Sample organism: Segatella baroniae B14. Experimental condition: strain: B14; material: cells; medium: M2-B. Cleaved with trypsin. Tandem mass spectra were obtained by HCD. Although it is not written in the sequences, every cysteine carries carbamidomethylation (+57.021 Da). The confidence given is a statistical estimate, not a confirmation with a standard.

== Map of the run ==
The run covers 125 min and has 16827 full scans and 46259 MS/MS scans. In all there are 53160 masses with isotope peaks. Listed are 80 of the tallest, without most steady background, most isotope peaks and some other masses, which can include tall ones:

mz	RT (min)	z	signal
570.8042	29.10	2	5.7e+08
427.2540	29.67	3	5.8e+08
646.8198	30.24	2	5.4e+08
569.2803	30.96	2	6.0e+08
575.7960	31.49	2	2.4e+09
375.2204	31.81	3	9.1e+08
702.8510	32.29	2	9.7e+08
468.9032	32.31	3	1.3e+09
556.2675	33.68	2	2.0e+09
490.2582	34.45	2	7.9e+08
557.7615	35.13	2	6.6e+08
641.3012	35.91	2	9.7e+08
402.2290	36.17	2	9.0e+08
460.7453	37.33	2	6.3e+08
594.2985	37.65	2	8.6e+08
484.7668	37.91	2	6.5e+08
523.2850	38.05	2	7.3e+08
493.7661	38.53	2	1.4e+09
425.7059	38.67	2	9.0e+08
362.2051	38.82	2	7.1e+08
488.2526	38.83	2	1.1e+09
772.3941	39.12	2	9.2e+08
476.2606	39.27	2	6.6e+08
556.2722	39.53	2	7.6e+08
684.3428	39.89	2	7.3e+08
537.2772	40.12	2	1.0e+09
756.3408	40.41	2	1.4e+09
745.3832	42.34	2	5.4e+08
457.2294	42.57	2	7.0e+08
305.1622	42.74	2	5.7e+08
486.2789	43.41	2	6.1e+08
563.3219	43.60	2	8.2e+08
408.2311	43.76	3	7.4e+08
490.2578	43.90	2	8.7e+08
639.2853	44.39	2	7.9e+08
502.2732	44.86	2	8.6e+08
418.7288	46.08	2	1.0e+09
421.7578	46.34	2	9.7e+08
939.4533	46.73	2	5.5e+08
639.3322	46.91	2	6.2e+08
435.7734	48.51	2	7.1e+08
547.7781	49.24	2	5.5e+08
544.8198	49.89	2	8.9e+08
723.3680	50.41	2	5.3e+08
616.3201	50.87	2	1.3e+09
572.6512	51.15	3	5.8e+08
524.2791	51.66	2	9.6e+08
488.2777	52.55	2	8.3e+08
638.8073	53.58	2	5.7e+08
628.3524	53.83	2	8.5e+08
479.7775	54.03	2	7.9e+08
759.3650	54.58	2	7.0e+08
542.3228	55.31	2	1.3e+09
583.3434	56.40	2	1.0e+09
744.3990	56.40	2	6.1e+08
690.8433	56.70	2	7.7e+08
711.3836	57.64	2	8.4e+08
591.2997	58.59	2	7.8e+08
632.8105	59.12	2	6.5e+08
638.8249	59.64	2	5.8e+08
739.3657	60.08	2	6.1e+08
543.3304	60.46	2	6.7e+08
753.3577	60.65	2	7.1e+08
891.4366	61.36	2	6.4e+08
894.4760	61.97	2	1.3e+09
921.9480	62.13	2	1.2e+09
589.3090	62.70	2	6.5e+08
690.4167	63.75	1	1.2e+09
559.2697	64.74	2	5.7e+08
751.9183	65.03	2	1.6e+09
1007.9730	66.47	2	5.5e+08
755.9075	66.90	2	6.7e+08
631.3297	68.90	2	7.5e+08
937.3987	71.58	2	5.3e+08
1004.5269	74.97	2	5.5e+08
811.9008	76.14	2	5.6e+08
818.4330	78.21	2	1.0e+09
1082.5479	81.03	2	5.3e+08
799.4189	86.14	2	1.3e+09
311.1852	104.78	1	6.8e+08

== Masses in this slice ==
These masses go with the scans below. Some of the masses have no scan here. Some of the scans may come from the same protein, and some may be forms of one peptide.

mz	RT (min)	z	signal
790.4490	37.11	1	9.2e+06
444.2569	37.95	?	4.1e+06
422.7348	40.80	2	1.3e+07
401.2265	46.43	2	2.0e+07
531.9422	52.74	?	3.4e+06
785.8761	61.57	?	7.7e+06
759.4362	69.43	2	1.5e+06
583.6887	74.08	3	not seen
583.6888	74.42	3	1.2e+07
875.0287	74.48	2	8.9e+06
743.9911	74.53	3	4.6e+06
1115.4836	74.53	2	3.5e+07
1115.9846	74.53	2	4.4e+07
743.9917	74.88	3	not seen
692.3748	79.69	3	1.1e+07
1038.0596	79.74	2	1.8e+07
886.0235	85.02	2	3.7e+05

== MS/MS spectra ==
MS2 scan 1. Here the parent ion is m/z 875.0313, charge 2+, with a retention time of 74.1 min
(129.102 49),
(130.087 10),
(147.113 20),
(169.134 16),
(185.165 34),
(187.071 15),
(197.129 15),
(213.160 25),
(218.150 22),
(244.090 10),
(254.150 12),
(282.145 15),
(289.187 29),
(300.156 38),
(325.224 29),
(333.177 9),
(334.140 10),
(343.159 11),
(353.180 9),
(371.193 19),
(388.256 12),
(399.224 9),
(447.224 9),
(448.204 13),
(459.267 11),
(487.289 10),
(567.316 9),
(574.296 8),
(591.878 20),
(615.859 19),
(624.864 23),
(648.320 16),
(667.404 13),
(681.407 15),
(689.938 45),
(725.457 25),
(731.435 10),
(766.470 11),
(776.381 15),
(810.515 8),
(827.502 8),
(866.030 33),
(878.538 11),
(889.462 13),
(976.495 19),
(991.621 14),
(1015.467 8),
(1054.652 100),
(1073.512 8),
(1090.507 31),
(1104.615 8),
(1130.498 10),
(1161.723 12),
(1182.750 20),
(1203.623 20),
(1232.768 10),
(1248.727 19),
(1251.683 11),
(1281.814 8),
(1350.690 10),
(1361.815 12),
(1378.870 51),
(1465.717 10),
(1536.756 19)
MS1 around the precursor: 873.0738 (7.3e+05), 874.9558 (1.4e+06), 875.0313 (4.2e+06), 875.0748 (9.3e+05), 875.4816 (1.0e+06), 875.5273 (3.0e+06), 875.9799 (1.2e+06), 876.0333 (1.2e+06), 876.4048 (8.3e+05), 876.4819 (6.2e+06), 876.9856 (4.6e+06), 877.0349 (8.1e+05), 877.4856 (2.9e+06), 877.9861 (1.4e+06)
Potential peptides: {"EGIAPVKPILTELVAAK": 0.99}
Source protein: Endopeptidase PepO (pepO, D8DYM9, Segatella baroniae)
Fragment annotation: {"y1": 147.113, "y2": 218.150, "y3": 289.187, "y4": 388.256, "y7": 731.435, "y10": 1054.652, "y11": 1182.750, "y11++": 591.878, "y12": 1281.814, "y13": 1378.870, "y13++": 689.938, "y14++": 725.457, "y16++": 810.515, "b2": 187.071, "b3": 300.156, "b4": 371.193, "b6": 567.316, "b12": 1248.727, "b12++": 624.864, "b13": 1361.815, "b13++": 681.407, "y1-H2O": 129.102, "y1-NH3": 130.087, "b3-H2O": 282.145, "b4-H2O": 353.180, "b12-H2O++": 615.859, "parent-H2O++": 866.030, "int(PV-CO)": 169.134, "int(PV)": 197.129, "int(PVK)": 325.224, "int(PILTEL)": 667.404}
Apparently also in the isolation window: IVADFLNSIQTVDGEK, 2+, precursor 874.96. Ions: b2 213.160, y3 333.177, b4 399.224, y4 448.204, y6 648.320, y7 776.381, y8 889.462, y9 976.495, y11 1203.623, y12 1350.690, y13 1465.717, y14 1536.756

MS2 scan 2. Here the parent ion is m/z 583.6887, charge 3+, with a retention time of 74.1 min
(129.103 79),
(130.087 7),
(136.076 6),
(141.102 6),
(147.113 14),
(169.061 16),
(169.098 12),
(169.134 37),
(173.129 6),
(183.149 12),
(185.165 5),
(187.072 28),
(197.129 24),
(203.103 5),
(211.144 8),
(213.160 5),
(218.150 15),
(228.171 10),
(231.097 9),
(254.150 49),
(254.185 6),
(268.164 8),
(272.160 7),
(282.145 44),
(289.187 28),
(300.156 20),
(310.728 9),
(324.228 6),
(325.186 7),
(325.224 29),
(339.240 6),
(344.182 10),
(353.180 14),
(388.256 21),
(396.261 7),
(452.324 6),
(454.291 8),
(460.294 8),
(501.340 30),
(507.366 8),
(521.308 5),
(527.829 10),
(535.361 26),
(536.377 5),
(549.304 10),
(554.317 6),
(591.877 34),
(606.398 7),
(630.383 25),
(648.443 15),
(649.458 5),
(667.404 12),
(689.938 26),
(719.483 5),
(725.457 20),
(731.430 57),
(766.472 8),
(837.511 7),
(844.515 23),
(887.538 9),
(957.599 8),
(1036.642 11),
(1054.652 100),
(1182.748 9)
Same neutral mass as scan 1, at another charge and at about the same time. The peaks in common include that scan's y3, y4, y7, y10, y11, y11++, y13++ and y14++.
Potential peptides: {"EGIAPVKPILTELVAAK": 0.99}
Source protein: Endopeptidase PepO (pepO, D8DYM9, Segatella baroniae)
Fragment annotation: {"y1": 147.113, "y2": 218.150, "y3": 289.187, "y4": 388.256, "y5": 501.340, "y6": 630.383, "y7": 731.430, "y8": 844.515, "y9": 957.599, "y10": 1054.652, "y10++": 527.829, "y11": 1182.748, "y11++": 591.877, "y13++": 689.938, "y14++": 725.457, "b2": 187.072, "b3": 300.156, "y1-H2O": 129.103, "y1-NH3": 130.087, "y10-H2O": 1036.642, "b2-H2O": 169.061, "b3-H2O": 282.145, "b4-H2O": 353.180, "b6-H2O": 549.304, "b9-H2O": 887.538, "a3": 272.160, "int(AP-CO)": 141.102, "int(AP)": 169.098, "int(PV-CO)": 169.134, "int(PI-CO)": 183.149, "int(LV-CO)": 185.165, "int(PV)": 197.129, "int(TE-CO)": 203.103, "int(PI)": 211.144, "int(LV)": 213.160, "int(VK)": 228.171, "int(TE)": 231.097, "int(APV)": 268.164, "int(PIL)": 324.228, "int(PVK)": 325.224, "int(KPI)": 339.240, "int(LTE)": 344.182, "int(APVK)": 396.261, "int(KPIL)": 452.324, "int(PVKPI)": 535.361, "int(PILTE)": 554.317, "int(PVKPIL)": 648.443, "int(PILTEL)": 667.404}

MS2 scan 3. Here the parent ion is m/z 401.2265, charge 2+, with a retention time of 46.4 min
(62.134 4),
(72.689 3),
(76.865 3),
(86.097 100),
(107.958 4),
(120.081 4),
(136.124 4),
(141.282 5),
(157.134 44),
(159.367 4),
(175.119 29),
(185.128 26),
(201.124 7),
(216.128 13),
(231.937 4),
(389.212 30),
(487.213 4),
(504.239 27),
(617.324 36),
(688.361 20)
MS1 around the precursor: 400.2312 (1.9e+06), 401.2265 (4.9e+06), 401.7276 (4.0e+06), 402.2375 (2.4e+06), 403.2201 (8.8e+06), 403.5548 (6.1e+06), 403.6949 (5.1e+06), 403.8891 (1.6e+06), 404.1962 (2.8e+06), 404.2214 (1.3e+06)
Potential peptides: {"LALDVDR": 0.99}
Source protein: Endopeptidase PepO (pepO, D8DYM9, Segatella baroniae)
Fragment annotation: {"y1": 175.119, "y3": 389.212, "y4": 504.239, "y5": 617.324, "y6": 688.361, "b2": 185.128, "y4-NH3": 487.213, "a2": 157.134, "Imm-L/I": 86.097}

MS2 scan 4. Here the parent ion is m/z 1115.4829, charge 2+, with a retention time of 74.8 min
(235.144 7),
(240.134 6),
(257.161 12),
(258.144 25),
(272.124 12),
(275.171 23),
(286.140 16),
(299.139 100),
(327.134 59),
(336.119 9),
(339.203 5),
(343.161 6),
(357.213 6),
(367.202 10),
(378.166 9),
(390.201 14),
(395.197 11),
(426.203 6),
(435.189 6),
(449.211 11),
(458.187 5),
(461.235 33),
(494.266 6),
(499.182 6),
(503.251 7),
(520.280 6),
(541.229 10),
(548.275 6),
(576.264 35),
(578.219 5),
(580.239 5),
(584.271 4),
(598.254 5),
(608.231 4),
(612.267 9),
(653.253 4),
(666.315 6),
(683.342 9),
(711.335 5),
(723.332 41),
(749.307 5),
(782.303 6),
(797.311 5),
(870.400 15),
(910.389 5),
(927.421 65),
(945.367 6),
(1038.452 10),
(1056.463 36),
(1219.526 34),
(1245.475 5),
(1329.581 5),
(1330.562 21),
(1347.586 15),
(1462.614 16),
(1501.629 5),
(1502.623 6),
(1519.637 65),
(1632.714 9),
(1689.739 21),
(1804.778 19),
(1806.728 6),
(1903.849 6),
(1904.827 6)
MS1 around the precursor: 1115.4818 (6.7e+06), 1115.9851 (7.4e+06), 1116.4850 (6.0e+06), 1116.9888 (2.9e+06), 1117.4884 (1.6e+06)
Potential peptides: {"YYVDGLGDQYEGFFDADQK": 0.99}
Source protein: Endopeptidase PepO (pepO, D8DYM9, Segatella baroniae)
Fragment annotation: {"y2": 275.171, "y3": 390.201, "y4": 461.235, "y5": 576.264, "y6": 723.332, "y7": 870.400, "y8": 927.421, "y9": 1056.463, "y10": 1219.526, "y11": 1347.586, "y12": 1462.614, "y13": 1519.637, "y14": 1632.714, "y15": 1689.739, "y16": 1804.778, "y17": 1903.849, "b2": 327.134, "b3": 426.203, "b4": 541.229, "b5": 598.254, "b6": 711.335, "y2-H2O": 257.161, "y2-NH3": 258.144, "y8-NH3": 910.389, "y9-H2O": 1038.452, "y11-H2O": 1329.581, "y11-NH3": 1330.562, "y13-H2O": 1501.629, "b5-H2O": 580.239, "a2": 299.139, "a6": 683.342, "int(VDG)": 272.124, "int(DGL)": 286.140, "int(DGLG)": 343.161, "int(YVD)": 378.166, "int(YVDG)": 435.189, "y13-H2O isotope": 1502.623}

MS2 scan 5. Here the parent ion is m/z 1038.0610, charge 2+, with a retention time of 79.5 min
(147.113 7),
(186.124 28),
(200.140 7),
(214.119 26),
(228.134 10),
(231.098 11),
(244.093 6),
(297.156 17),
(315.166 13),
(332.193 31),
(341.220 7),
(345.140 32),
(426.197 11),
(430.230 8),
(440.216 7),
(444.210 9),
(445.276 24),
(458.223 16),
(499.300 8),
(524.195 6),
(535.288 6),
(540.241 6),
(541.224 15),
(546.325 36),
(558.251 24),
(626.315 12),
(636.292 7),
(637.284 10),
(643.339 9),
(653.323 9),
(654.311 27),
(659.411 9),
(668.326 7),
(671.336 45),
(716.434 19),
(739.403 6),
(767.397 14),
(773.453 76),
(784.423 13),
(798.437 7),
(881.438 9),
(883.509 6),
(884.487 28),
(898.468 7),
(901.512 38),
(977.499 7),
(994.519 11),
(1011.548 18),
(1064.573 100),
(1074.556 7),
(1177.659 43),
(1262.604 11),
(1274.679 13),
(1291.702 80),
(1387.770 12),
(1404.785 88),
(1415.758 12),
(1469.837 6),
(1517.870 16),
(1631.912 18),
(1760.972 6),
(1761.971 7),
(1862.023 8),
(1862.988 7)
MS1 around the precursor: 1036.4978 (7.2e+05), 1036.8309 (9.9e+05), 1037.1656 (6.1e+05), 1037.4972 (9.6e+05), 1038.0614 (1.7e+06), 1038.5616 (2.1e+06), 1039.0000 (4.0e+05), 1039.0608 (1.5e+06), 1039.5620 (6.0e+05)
Potential peptides: {"NVTENILNLYQGGLTLGQK": 0.99}
Source protein: Endopeptidase PepO (pepO, D8DYM9, Segatella baroniae)
Fragment annotation: {"y1": 147.113, "y3": 332.193, "y4": 445.276, "y5": 546.325, "y6": 659.411, "y7": 716.434, "y8": 773.453, "y9": 901.512, "y10": 1064.573, "y11": 1177.659, "y12": 1291.702, "y13": 1404.785, "y14": 1517.870, "y15": 1631.912, "b2": 214.119, "b3": 315.166, "b4": 444.210, "b5": 558.251, "b6": 671.336, "b7": 784.423, "b8": 898.468, "b9": 1011.548, "y9-NH3": 884.487, "y12-NH3": 1274.679, "y13-NH3": 1387.770, "b3-H2O": 297.156, "b4-H2O": 426.197, "b5-H2O": 540.241, "b5-NH3": 541.224, "b6-H2O": 653.323, "b6-NH3": 654.311, "b7-NH3": 767.397, "b8-NH3": 881.438, "b9-NH3": 994.519, "a2": 186.124, "a6": 643.339, "int(NI-CO)": 200.140, "int(NI)": 228.134, "int(TE)": 231.098, "int(EN)": 244.093, "int(NIL)": 341.220, "int(TEN)": 345.140, "int(TENI)": 458.223}

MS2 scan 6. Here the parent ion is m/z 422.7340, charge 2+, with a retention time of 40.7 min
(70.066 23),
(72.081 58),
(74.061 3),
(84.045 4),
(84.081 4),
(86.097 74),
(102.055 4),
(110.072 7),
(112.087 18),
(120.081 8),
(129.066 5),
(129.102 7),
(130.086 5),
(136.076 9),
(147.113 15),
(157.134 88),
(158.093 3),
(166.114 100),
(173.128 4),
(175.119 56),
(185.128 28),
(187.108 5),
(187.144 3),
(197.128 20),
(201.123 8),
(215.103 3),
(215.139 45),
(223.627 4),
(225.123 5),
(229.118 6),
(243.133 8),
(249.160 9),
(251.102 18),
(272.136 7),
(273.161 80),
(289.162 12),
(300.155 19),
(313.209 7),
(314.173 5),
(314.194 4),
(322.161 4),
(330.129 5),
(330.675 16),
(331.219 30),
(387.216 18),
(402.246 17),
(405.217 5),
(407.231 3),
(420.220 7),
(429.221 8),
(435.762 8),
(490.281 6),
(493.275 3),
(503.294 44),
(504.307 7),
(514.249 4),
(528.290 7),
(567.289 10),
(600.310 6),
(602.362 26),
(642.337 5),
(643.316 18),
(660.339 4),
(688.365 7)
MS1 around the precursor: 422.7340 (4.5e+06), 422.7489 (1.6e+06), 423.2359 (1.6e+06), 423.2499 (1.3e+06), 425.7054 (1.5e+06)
Potential peptides: {"ALDVDRR": 0.98}
Source protein: Endopeptidase PepO (pepO, D8DYM9, Segatella baroniae)
Fragment annotation: {"y1": 175.119, "y2": 331.219, "y4++": 273.161, "y5": 660.339, "y5++": 330.675, "y6++": 387.216, "b2": 185.128, "b3": 300.155, "b5": 514.249, "y1-NH3": 158.093, "y2-H2O": 313.209, "y2-NH3": 314.194, "y3-NH3": 429.221, "y4-NH3": 528.290, "y5-H2O": 642.337, "y5-NH3": 643.316, "y5-NH3++": 322.161, "a2": 157.134, "int(DV-CO)": 187.108, "int(LD-CO)": 201.123, "int(DV)": 215.103, "int(LD)": 229.118, "int(DR)": 272.136, "int(DVD)": 330.129, "Imm-V": 72.081, "Imm-L/I": 86.097, "Imm-R-NH3": 112.087}

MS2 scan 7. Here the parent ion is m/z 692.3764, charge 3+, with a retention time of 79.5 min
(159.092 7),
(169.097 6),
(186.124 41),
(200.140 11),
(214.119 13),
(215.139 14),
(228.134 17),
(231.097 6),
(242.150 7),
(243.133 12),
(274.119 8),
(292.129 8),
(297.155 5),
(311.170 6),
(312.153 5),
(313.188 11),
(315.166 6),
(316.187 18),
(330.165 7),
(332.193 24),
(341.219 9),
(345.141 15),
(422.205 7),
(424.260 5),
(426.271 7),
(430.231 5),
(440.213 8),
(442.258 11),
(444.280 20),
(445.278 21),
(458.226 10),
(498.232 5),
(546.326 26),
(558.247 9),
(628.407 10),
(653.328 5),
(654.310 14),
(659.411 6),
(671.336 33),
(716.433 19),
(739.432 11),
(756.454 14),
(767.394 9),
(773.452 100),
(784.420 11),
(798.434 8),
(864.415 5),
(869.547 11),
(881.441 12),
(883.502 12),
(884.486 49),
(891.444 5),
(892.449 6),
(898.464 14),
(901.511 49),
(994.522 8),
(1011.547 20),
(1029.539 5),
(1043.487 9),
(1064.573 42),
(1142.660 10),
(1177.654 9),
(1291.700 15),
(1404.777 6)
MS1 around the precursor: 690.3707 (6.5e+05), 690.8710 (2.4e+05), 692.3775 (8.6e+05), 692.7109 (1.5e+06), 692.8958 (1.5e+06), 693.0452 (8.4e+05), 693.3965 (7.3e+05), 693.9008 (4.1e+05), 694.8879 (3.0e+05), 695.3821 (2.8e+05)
The same neutral mass as scan 5, at another charge and at about the same time. The peaks in common include that scan's y6, y7, y8, y9, y10, y11, y12 and y13.
Potential peptides: {"NVTENILNLYQGGLTLGQK": 0.99}
Source protein: Endopeptidase PepO (pepO, D8DYM9, Segatella baroniae)
Fragment annotation: {"y3": 332.193, "y4": 445.278, "y5": 546.326, "y6": 659.411, "y7": 716.433, "y8": 773.452, "y9": 901.511, "y10": 1064.573, "y11": 1177.654, "y12": 1291.700, "y13": 1404.777, "b2": 214.119, "b3": 315.166, "b5": 558.247, "b6": 671.336, "b7": 784.420, "b8": 898.464, "b9": 1011.547, "y9-H2O": 883.502, "y9-NH3": 884.486, "y9-H2O++": 442.258, "b3-H2O": 297.155, "b6-H2O": 653.328, "b6-NH3": 654.310, "b7-NH3": 767.394, "b8-NH3": 881.441, "b9-NH3": 994.522, "a2": 186.124, "int(NI-CO)": 200.140, "int(LT)": 215.139, "int(NI)": 228.134, "int(TE)": 231.097, "int(YQ)": 292.129, "int(NIL)": 341.219, "int(TEN)": 345.141, "int(TENI)": 458.226}
Apparently also in the isolation window: IESWLQAIKPSL, 2+, precursor 692.89. Ions: b2 243.133, y3 316.187, b3 330.165, y4 444.280, y6 628.407, y8 869.547, y10 1142.660

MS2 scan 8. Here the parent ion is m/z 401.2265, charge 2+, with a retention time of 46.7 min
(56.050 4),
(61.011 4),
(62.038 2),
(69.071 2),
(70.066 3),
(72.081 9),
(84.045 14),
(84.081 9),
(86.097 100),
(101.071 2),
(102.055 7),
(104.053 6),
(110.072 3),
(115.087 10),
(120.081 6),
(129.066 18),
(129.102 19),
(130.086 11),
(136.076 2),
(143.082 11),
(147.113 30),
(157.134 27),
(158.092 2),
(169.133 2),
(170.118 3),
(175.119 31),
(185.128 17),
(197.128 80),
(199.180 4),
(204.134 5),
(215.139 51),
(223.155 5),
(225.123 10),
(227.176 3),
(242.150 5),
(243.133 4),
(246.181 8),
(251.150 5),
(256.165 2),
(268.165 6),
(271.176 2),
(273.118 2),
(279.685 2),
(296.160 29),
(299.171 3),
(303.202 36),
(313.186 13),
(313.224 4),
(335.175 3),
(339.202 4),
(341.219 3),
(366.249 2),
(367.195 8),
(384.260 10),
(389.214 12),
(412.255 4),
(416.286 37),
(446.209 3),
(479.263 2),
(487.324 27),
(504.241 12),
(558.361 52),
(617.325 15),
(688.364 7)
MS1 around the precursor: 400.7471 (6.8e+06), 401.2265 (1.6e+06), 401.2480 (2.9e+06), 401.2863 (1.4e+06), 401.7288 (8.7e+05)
Same precursor as scan 3 and at about the same time. Recurring here: scan 3's b2, y1, y3, y4, y5 and y6.
Potential peptides: {"LALDVDR": 0.95}
Source protein: Endopeptidase PepO (pepO, D8DYM9, Segatella baroniae)
Fragment annotation: {"y1": 175.119, "y3": 389.214, "y4": 504.241, "y5": 617.325, "y6": 688.364, "b2": 185.128, "y1-NH3": 158.092, "y2-NH3": 273.118, "a2": 157.134, "Imm-V": 72.081, "Imm-L/I": 86.097}
Apparently also in the isolation window: EIAALGVK, 2+, precursor 400.75. Ions: y1 147.113, b2 243.133, y2 246.181, y3 303.202, y4 416.286, y5 487.324, y6 558.361

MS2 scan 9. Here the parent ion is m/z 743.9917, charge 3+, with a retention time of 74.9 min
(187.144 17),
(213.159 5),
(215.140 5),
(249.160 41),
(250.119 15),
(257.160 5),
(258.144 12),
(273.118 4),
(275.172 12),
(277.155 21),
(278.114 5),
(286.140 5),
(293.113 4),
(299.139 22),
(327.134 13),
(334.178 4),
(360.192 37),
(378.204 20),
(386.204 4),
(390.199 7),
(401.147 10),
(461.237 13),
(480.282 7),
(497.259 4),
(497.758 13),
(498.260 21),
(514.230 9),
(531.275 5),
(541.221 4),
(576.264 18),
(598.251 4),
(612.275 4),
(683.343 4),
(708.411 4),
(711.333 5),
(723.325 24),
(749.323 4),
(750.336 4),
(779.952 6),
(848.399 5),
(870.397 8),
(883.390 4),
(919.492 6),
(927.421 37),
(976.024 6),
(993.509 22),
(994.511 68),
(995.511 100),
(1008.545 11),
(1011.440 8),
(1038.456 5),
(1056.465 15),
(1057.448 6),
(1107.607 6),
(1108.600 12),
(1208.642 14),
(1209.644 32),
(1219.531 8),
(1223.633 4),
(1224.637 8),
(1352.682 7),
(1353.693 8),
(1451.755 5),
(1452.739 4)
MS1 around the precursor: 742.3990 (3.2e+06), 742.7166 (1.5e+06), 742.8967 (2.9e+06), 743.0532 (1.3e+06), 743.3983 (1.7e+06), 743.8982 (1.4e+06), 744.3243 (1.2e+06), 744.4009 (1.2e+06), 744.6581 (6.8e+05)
The same neutral mass as scan 4, at another charge and at about the same time. The peaks in common include that scan's y3, y4, y5, y6, y7, y8, y9 and y10.
Potential peptides: {"YYVDGLGDQYEGFFDADQK": 0.99}
Source protein: Endopeptidase PepO (pepO, D8DYM9, Segatella baroniae)
Fragment annotation: {"y2": 275.172, "y3": 390.199, "y4": 461.237, "y5": 576.264, "y6": 723.325, "y7": 870.397, "y8": 927.421, "y9": 1056.465, "y10": 1219.531, "b2": 327.134, "b4": 541.221, "b5": 598.251, "b6": 711.333, "b8": 883.390, "b9": 1011.440, "y2-H2O": 257.160, "y2-NH3": 258.144, "y9-H2O": 1038.456, "b7-H2O": 750.336, "a2": 299.139, "a6": 683.343, "int(DGL)": 286.140}

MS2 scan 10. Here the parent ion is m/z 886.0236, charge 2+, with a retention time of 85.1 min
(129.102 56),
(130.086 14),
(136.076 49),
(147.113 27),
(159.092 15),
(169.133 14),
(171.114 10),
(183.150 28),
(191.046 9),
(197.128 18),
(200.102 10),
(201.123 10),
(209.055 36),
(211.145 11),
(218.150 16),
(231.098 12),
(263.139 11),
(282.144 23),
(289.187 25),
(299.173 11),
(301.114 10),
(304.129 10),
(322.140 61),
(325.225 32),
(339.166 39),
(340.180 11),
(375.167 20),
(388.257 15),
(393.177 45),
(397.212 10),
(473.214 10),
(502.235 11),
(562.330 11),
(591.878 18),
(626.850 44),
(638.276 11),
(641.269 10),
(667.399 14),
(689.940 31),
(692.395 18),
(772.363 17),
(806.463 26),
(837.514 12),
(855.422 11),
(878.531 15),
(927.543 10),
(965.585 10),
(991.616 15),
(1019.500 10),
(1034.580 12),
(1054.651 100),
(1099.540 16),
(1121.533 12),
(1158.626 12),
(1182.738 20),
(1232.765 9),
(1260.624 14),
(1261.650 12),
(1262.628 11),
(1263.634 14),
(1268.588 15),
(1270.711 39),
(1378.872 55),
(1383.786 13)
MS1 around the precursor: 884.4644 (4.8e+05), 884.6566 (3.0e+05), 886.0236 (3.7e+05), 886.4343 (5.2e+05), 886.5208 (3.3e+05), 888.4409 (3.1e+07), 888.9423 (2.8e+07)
Compared with scan 1, this peptide measures about 21.98 Da heavier. Shared peaks include scan 1's y2, y3, y4, y10, y11, y11++, y13 and y13++. Moved by the same mass: that scan's b2 to 209.055, b3 to 322.140, b4 to 393.177, b12 to 1270.711, b13 to 1383.786.
Potential peptides: {"EGIAPVKPILTELVAAK, carrying a sodium ion in place of a proton (+21.982 Da) at an undetermined site": 0.90}
Source protein: Endopeptidase PepO (pepO, D8DYM9, Segatella baroniae)
Fragment annotation: {"y1": 147.113, "y2": 218.150, "y3": 289.187, "y4": 388.257, "y10": 1054.651, "y11": 1182.738, "y11++": 591.878, "y13": 1378.872, "y13++": 689.940, "b2": 209.055, "b3": 322.140, "b4": 393.177, "b9": 927.543, "b12": 1270.711, "b13": 1383.786, "b13++": 692.395, "y1-H2O": 129.102, "y1-NH3": 130.086, "y2-NH3": 201.123, "b2-H2O": 191.046, "b3-H2O": 304.129, "b4-H2O": 375.167, "b11-H2O++": 562.330, "b12-H2O++": 626.850, "int(PV-CO)": 169.133, "int(GI)": 171.114, "int(PI-CO)": 183.150, "int(PV)": 197.128, "int(PI)": 211.145, "int(TE)": 231.098, "int(PVK)": 325.225}

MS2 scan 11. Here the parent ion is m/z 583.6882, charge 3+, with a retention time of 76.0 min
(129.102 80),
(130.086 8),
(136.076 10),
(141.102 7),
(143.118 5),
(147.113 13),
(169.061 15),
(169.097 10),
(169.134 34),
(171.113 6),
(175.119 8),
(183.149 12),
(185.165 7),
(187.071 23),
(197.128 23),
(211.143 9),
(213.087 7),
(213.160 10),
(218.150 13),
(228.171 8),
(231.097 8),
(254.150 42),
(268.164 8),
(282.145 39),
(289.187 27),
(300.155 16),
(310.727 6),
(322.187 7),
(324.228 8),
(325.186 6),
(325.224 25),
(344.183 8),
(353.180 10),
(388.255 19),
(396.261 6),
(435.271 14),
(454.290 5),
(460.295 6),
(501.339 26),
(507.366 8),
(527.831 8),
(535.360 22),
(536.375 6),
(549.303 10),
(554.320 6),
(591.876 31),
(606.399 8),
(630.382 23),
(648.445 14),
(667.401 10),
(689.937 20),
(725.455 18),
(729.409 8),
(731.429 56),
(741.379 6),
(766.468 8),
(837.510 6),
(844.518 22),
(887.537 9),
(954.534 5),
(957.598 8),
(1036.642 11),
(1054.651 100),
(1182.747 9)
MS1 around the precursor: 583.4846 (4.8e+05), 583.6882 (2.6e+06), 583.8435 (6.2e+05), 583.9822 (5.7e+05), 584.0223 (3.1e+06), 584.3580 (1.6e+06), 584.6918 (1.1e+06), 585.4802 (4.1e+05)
Same precursor as scan 2, but 2 min later. The peaks in common include scan 2's y8, y9, y10, y10++, y11, y11++, y13++ and y14++.
Potential peptides: {"EGIAPVKPILTELVAAK": 0.99}
Source protein: Endopeptidase PepO (pepO, D8DYM9, Segatella baroniae)
Fragment annotation: {"y1": 147.113, "y2": 218.150, "y3": 289.187, "y4": 388.255, "y5": 501.339, "y6": 630.382, "y7": 731.429, "y8": 844.518, "y9": 957.598, "y10": 1054.651, "y10++": 527.831, "y11": 1182.747, "y11++": 591.876, "y13++": 689.937, "y14++": 725.455, "b2": 187.071, "b3": 300.155, "y1-H2O": 129.102, "y1-NH3": 130.086, "y10-H2O": 1036.642, "b2-H2O": 169.061, "b3-H2O": 282.145, "b4-H2O": 353.180, "b6-H2O": 549.303, "b9-H2O": 887.537, "int(AP-CO)": 141.102, "int(GI-CO)": 143.118, "int(AP)": 169.097, "int(PV-CO)": 169.134, "int(GI)": 171.113, "int(PI-CO)": 183.149, "int(LV-CO)": 185.165, "int(PV)": 197.128, "int(PI)": 211.143, "int(TE-H2O)": 213.087, "int(LV)": 213.160, "int(VK)": 228.171, "int(TE)": 231.097, "int(APV)": 268.164, "int(PIL)": 324.228, "int(PVK)": 325.224, "int(LTE)": 344.183, "int(APVK)": 396.261, "int(PVKPI)": 535.360, "int(PILTE)": 554.320, "int(PVKPIL)": 648.445, "int(PILTEL)": 667.401}

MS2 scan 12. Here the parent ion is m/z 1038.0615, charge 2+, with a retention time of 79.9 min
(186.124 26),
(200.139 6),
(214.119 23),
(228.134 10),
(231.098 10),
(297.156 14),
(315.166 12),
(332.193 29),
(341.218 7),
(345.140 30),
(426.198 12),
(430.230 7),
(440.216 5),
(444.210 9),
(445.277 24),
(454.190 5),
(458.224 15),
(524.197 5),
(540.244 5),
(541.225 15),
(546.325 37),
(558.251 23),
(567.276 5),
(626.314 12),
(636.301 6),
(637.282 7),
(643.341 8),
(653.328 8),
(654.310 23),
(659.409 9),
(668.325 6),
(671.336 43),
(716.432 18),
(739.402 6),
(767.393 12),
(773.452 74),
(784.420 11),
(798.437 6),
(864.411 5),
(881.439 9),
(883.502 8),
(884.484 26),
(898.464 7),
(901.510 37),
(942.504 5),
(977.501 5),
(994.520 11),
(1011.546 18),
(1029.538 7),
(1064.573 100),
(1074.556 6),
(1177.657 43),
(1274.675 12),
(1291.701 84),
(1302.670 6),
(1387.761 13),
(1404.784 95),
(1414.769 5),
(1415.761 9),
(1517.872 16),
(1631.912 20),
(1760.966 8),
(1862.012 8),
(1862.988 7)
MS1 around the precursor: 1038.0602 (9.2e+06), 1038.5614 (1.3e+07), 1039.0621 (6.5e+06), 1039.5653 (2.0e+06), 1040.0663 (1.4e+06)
The same precursor as scan 5 and at about the same time. The peaks in common include scan 5's y8, y9, y10, y11, y12, y13, y14 and y15.
Potential peptides: {"NVTENILNLYQGGLTLGQK": 0.99}
Source protein: Endopeptidase PepO (pepO, D8DYM9, Segatella baroniae)
Fragment annotation: {"y3": 332.193, "y4": 445.277, "y5": 546.325, "y6": 659.409, "y7": 716.432, "y8": 773.452, "y9": 901.510, "y10": 1064.573, "y11": 1177.657, "y12": 1291.701, "y13": 1404.784, "y14": 1517.872, "y15": 1631.912, "y16": 1760.966, "y17": 1862.012, "b2": 214.119, "b3": 315.166, "b4": 444.210, "b5": 558.251, "b6": 671.336, "b7": 784.420, "b8": 898.464, "b9": 1011.546, "b11": 1302.670, "y9-H2O": 883.502, "y9-NH3": 884.484, "y12-NH3": 1274.675, "y13-NH3": 1387.761, "b3-H2O": 297.156, "b4-H2O": 426.198, "b5-H2O": 540.244, "b5-NH3": 541.225, "b6-H2O": 653.328, "b6-NH3": 654.310, "b7-NH3": 767.393, "b8-NH3": 881.439, "b9-NH3": 994.520, "a2": 186.124, "a6": 643.341, "parent-NH3++": 1029.538, "int(NI-CO)": 200.139, "int(NI)": 228.134, "int(TE)": 231.098, "int(NIL)": 341.218, "int(TEN)": 345.140, "int(TENI)": 458.224}

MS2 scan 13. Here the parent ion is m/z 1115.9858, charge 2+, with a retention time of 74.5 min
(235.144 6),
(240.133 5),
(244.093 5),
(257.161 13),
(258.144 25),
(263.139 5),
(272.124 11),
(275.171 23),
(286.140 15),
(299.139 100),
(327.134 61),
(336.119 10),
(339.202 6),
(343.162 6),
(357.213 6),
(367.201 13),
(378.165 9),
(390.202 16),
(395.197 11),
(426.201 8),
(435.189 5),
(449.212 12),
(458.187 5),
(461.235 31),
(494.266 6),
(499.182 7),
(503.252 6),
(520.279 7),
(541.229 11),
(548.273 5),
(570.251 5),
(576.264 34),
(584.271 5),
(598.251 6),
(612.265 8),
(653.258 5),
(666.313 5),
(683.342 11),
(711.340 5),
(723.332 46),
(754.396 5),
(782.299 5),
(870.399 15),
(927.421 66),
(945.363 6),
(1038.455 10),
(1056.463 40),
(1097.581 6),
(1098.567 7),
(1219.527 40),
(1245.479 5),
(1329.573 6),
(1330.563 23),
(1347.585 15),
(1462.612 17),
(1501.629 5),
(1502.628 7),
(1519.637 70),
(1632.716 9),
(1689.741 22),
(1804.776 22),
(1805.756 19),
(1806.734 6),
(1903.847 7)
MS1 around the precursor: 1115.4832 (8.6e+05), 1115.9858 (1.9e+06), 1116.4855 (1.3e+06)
Potential peptides: {"YYVDGLGDQYEGFFDADQK picked at isotope +1": 0.99}
Source protein: Endopeptidase PepO (pepO, D8DYM9, Segatella baroniae)
Fragment annotation: {"y2": 275.171, "y3": 390.202, "y4": 461.235, "y5": 576.264, "y6": 723.332, "y7": 870.399, "y8": 927.421, "y9": 1056.463, "y10": 1219.527, "y11": 1347.585, "y12": 1462.612, "y13": 1519.637, "y14": 1632.716, "y15": 1689.741, "y16": 1804.776, "y17": 1903.847, "b2": 327.134, "b3": 426.201, "b4": 541.229, "b5": 598.251, "b6": 711.340, "y2-H2O": 257.161, "y2-NH3": 258.144, "y9-H2O": 1038.455, "y11-H2O": 1329.573, "y11-NH3": 1330.563, "y13-H2O": 1501.629, "a2": 299.139, "a6": 683.342, "int(YV-CO)": 235.144, "int(DQ)": 244.093, "int(YV)": 263.139, "int(VDG)": 272.124, "int(DGL)": 286.140, "int(DGLG)": 343.162, "int(YVD)": 378.165, "int(YVDG)": 435.189, "y13-H2O isotope": 1502.628}

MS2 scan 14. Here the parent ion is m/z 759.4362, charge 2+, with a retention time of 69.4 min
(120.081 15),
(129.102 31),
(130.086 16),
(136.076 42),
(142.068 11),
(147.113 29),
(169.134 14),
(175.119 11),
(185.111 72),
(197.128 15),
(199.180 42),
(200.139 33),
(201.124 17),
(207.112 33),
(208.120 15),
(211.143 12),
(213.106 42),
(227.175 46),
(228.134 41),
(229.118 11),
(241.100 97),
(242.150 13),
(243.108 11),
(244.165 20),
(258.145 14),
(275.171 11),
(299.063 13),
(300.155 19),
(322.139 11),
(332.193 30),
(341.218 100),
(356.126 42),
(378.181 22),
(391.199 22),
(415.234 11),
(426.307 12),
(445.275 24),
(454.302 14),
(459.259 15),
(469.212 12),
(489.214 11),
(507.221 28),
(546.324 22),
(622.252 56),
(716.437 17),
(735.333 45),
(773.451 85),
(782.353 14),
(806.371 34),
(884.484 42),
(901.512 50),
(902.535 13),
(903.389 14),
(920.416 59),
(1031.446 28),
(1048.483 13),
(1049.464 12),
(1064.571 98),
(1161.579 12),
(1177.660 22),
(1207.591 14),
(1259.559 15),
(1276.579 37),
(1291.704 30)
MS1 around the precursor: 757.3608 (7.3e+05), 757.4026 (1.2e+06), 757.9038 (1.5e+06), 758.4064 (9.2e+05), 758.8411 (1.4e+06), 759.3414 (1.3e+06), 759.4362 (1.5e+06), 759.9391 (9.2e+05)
Compared with scan 7, this peptide measures about 557.25 Da lighter. The peaks in common include that scan's y4, y5, y7, y8, y9, y10, y11 and y12. Shifted by that mass: that scan's b7 to 227.175 (b2 here), b8 to 341.218 (b3 here), b9 to 454.302 (b4 here).
Potential peptides: {"ILNLYQGGLTLGQK": 0.99}
Source protein: Endopeptidase PepO (pepO, D8DYM9, Segatella baroniae)
Fragment annotation: {"y1": 147.113, "y2": 275.171, "y3": 332.193, "y4": 445.275, "y5": 546.324, "y7": 716.437, "y8": 773.451, "y9": 901.512, "y10": 1064.571, "y11": 1177.660, "y12": 1291.704, "b2": 227.175, "b3": 341.218, "b4": 454.302, "y1-H2O": 129.102, "y1-NH3": 130.086, "y2-NH3": 258.145, "y9-NH3": 884.484, "a2": 199.180, "a4": 426.307, "int(LN-CO)": 200.139, "int(LN)": 228.134, "int(QGG)": 243.108, "int(NLY)": 391.199, "Imm-Y": 136.076}

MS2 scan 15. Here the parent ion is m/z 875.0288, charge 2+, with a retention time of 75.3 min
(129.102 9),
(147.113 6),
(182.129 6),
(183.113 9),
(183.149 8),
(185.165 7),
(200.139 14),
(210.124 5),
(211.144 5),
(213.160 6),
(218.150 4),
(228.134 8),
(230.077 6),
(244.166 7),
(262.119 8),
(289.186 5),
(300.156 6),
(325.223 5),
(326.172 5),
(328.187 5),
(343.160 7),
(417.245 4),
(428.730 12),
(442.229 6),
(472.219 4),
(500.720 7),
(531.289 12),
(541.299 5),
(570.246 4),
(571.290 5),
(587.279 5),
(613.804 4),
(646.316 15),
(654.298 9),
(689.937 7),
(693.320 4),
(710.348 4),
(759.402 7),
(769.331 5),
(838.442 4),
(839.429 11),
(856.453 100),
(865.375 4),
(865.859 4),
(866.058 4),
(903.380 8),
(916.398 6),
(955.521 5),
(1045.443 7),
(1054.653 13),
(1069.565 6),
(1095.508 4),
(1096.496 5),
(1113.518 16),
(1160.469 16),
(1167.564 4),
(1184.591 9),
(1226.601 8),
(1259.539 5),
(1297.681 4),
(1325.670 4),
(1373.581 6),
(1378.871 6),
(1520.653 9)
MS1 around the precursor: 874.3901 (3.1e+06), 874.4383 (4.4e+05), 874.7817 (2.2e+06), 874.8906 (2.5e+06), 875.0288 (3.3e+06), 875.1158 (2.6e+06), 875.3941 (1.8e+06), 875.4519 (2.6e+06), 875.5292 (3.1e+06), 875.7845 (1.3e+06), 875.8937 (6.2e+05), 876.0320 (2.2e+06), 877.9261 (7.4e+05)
Same neutral mass as scan 11, at another charge. Recurring here: that scan's b3, y1, y2, y3, y10 and y13++.
Potential peptides: {"EGIAPVKPILTELVAAK": 0.90}
Source protein: Endopeptidase PepO (pepO, D8DYM9, Segatella baroniae)
Fragment annotation: {"y1": 147.113, "y2": 218.150, "y3": 289.186, "y10": 1054.653, "y13": 1378.871, "y13++": 689.937, "b3": 300.156, "y1-H2O": 129.102, "y2-H2O": 200.139}
Apparently also in the isolation window: GGSSLNASNDPLIVIDNVPIDNNGVK, 3+, precursor 874.78. Ions: y4 417.245, y5 531.289, b7 587.279, y6 646.316, y7 759.402, y8 856.453, b10 903.380, y9 955.521, y10 1069.565, b12 1113.518, y11 1184.591, b13 1226.601, y12 1297.681, b14 1325.670

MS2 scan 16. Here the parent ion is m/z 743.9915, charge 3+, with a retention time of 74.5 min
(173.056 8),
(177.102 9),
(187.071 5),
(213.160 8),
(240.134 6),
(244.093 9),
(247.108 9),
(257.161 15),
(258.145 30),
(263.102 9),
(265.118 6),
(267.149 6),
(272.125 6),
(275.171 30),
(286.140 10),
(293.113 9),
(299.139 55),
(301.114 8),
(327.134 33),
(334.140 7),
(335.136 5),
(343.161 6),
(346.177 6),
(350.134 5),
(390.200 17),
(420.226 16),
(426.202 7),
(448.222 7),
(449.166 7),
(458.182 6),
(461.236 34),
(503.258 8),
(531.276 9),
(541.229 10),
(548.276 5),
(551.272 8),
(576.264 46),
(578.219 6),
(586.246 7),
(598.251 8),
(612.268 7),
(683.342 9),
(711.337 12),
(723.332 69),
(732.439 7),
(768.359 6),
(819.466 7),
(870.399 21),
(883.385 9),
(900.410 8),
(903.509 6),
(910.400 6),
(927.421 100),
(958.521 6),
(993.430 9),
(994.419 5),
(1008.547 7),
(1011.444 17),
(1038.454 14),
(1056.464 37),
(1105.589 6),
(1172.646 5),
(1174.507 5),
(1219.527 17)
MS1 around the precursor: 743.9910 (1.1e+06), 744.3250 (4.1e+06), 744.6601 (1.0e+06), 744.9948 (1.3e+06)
Same precursor as scan 9 and at about the same time. Recurring here: that scan's y3, y4, y5, y6, y7, y8, y9 and y10.
Potential peptides: {"YYVDGLGDQYEGFFDADQK": 0.99}
Source protein: Endopeptidase PepO (pepO, D8DYM9, Segatella baroniae)
Fragment annotation: {"y2": 275.171, "y3": 390.200, "y4": 461.236, "y5": 576.264, "y6": 723.332, "y7": 870.399, "y8": 927.421, "y9": 1056.464, "y10": 1219.527, "b2": 327.134, "b3": 426.202, "b4": 541.229, "b5": 598.251, "b6": 711.337, "b7": 768.359, "b8": 883.385, "b9": 1011.444, "b10": 1174.507, "y2-H2O": 257.161, "y2-NH3": 258.145, "y8-NH3": 910.400, "y9-H2O": 1038.454, "b9-H2O": 993.430, "b9-NH3": 994.419, "a2": 299.139, "a6": 683.342, "int(DG)": 173.056, "int(EG)": 187.071, "int(DQ)": 244.093, "int(FD)": 263.102, "int(YE-CO)": 265.118, "int(VDG)": 272.125, "int(DGL)": 286.140, "int(YE)": 293.113, "int(GDQ)": 301.114, "int(EGF)": 334.140, "int(DGLG)": 343.161, "int(YEG)": 350.134, "int(FDAD)": 449.166}

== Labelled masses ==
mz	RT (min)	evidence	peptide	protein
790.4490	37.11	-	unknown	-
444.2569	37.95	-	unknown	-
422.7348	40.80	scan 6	ALDVDRR	pepO
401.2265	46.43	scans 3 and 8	LALDVDR	pepO
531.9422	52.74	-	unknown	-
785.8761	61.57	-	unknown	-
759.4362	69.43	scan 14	ILNLYQGGLTLGQK	pepO
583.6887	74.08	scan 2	EGIAPVKPILTELVAAK	pepO
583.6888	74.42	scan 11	EGIAPVKPILTELVAAK	pepO
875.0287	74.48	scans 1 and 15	EGIAPVKPILTELVAAK	pepO
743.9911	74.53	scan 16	YYVDGLGDQYEGFFDADQK	pepO
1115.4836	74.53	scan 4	YYVDGLGDQYEGFFDADQK	pepO
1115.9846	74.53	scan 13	YYVDGLGDQYEGFFDADQK picked at isotope +1	pepO
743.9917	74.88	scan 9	YYVDGLGDQYEGFFDADQK	pepO
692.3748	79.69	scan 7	NVTENILNLYQGGLTLGQK	pepO
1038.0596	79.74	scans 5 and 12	NVTENILNLYQGGLTLGQK	pepO
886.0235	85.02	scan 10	EGIAPVKPILTELVAAK + a sodium ion in place of a proton (+21.982 Da) (site open)	pepO

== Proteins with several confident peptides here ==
- Scans 1, 2, 3, 4, 5, 6, 7, 8, 9, 10, 11, 12, 13, 14, 15 and 16: 6 peptides of Endopeptidase PepO (pepO, D8DYM9, Segatella baroniae). These scans cover residues 95-102, 105-121 and 133-170 of its 668 residues.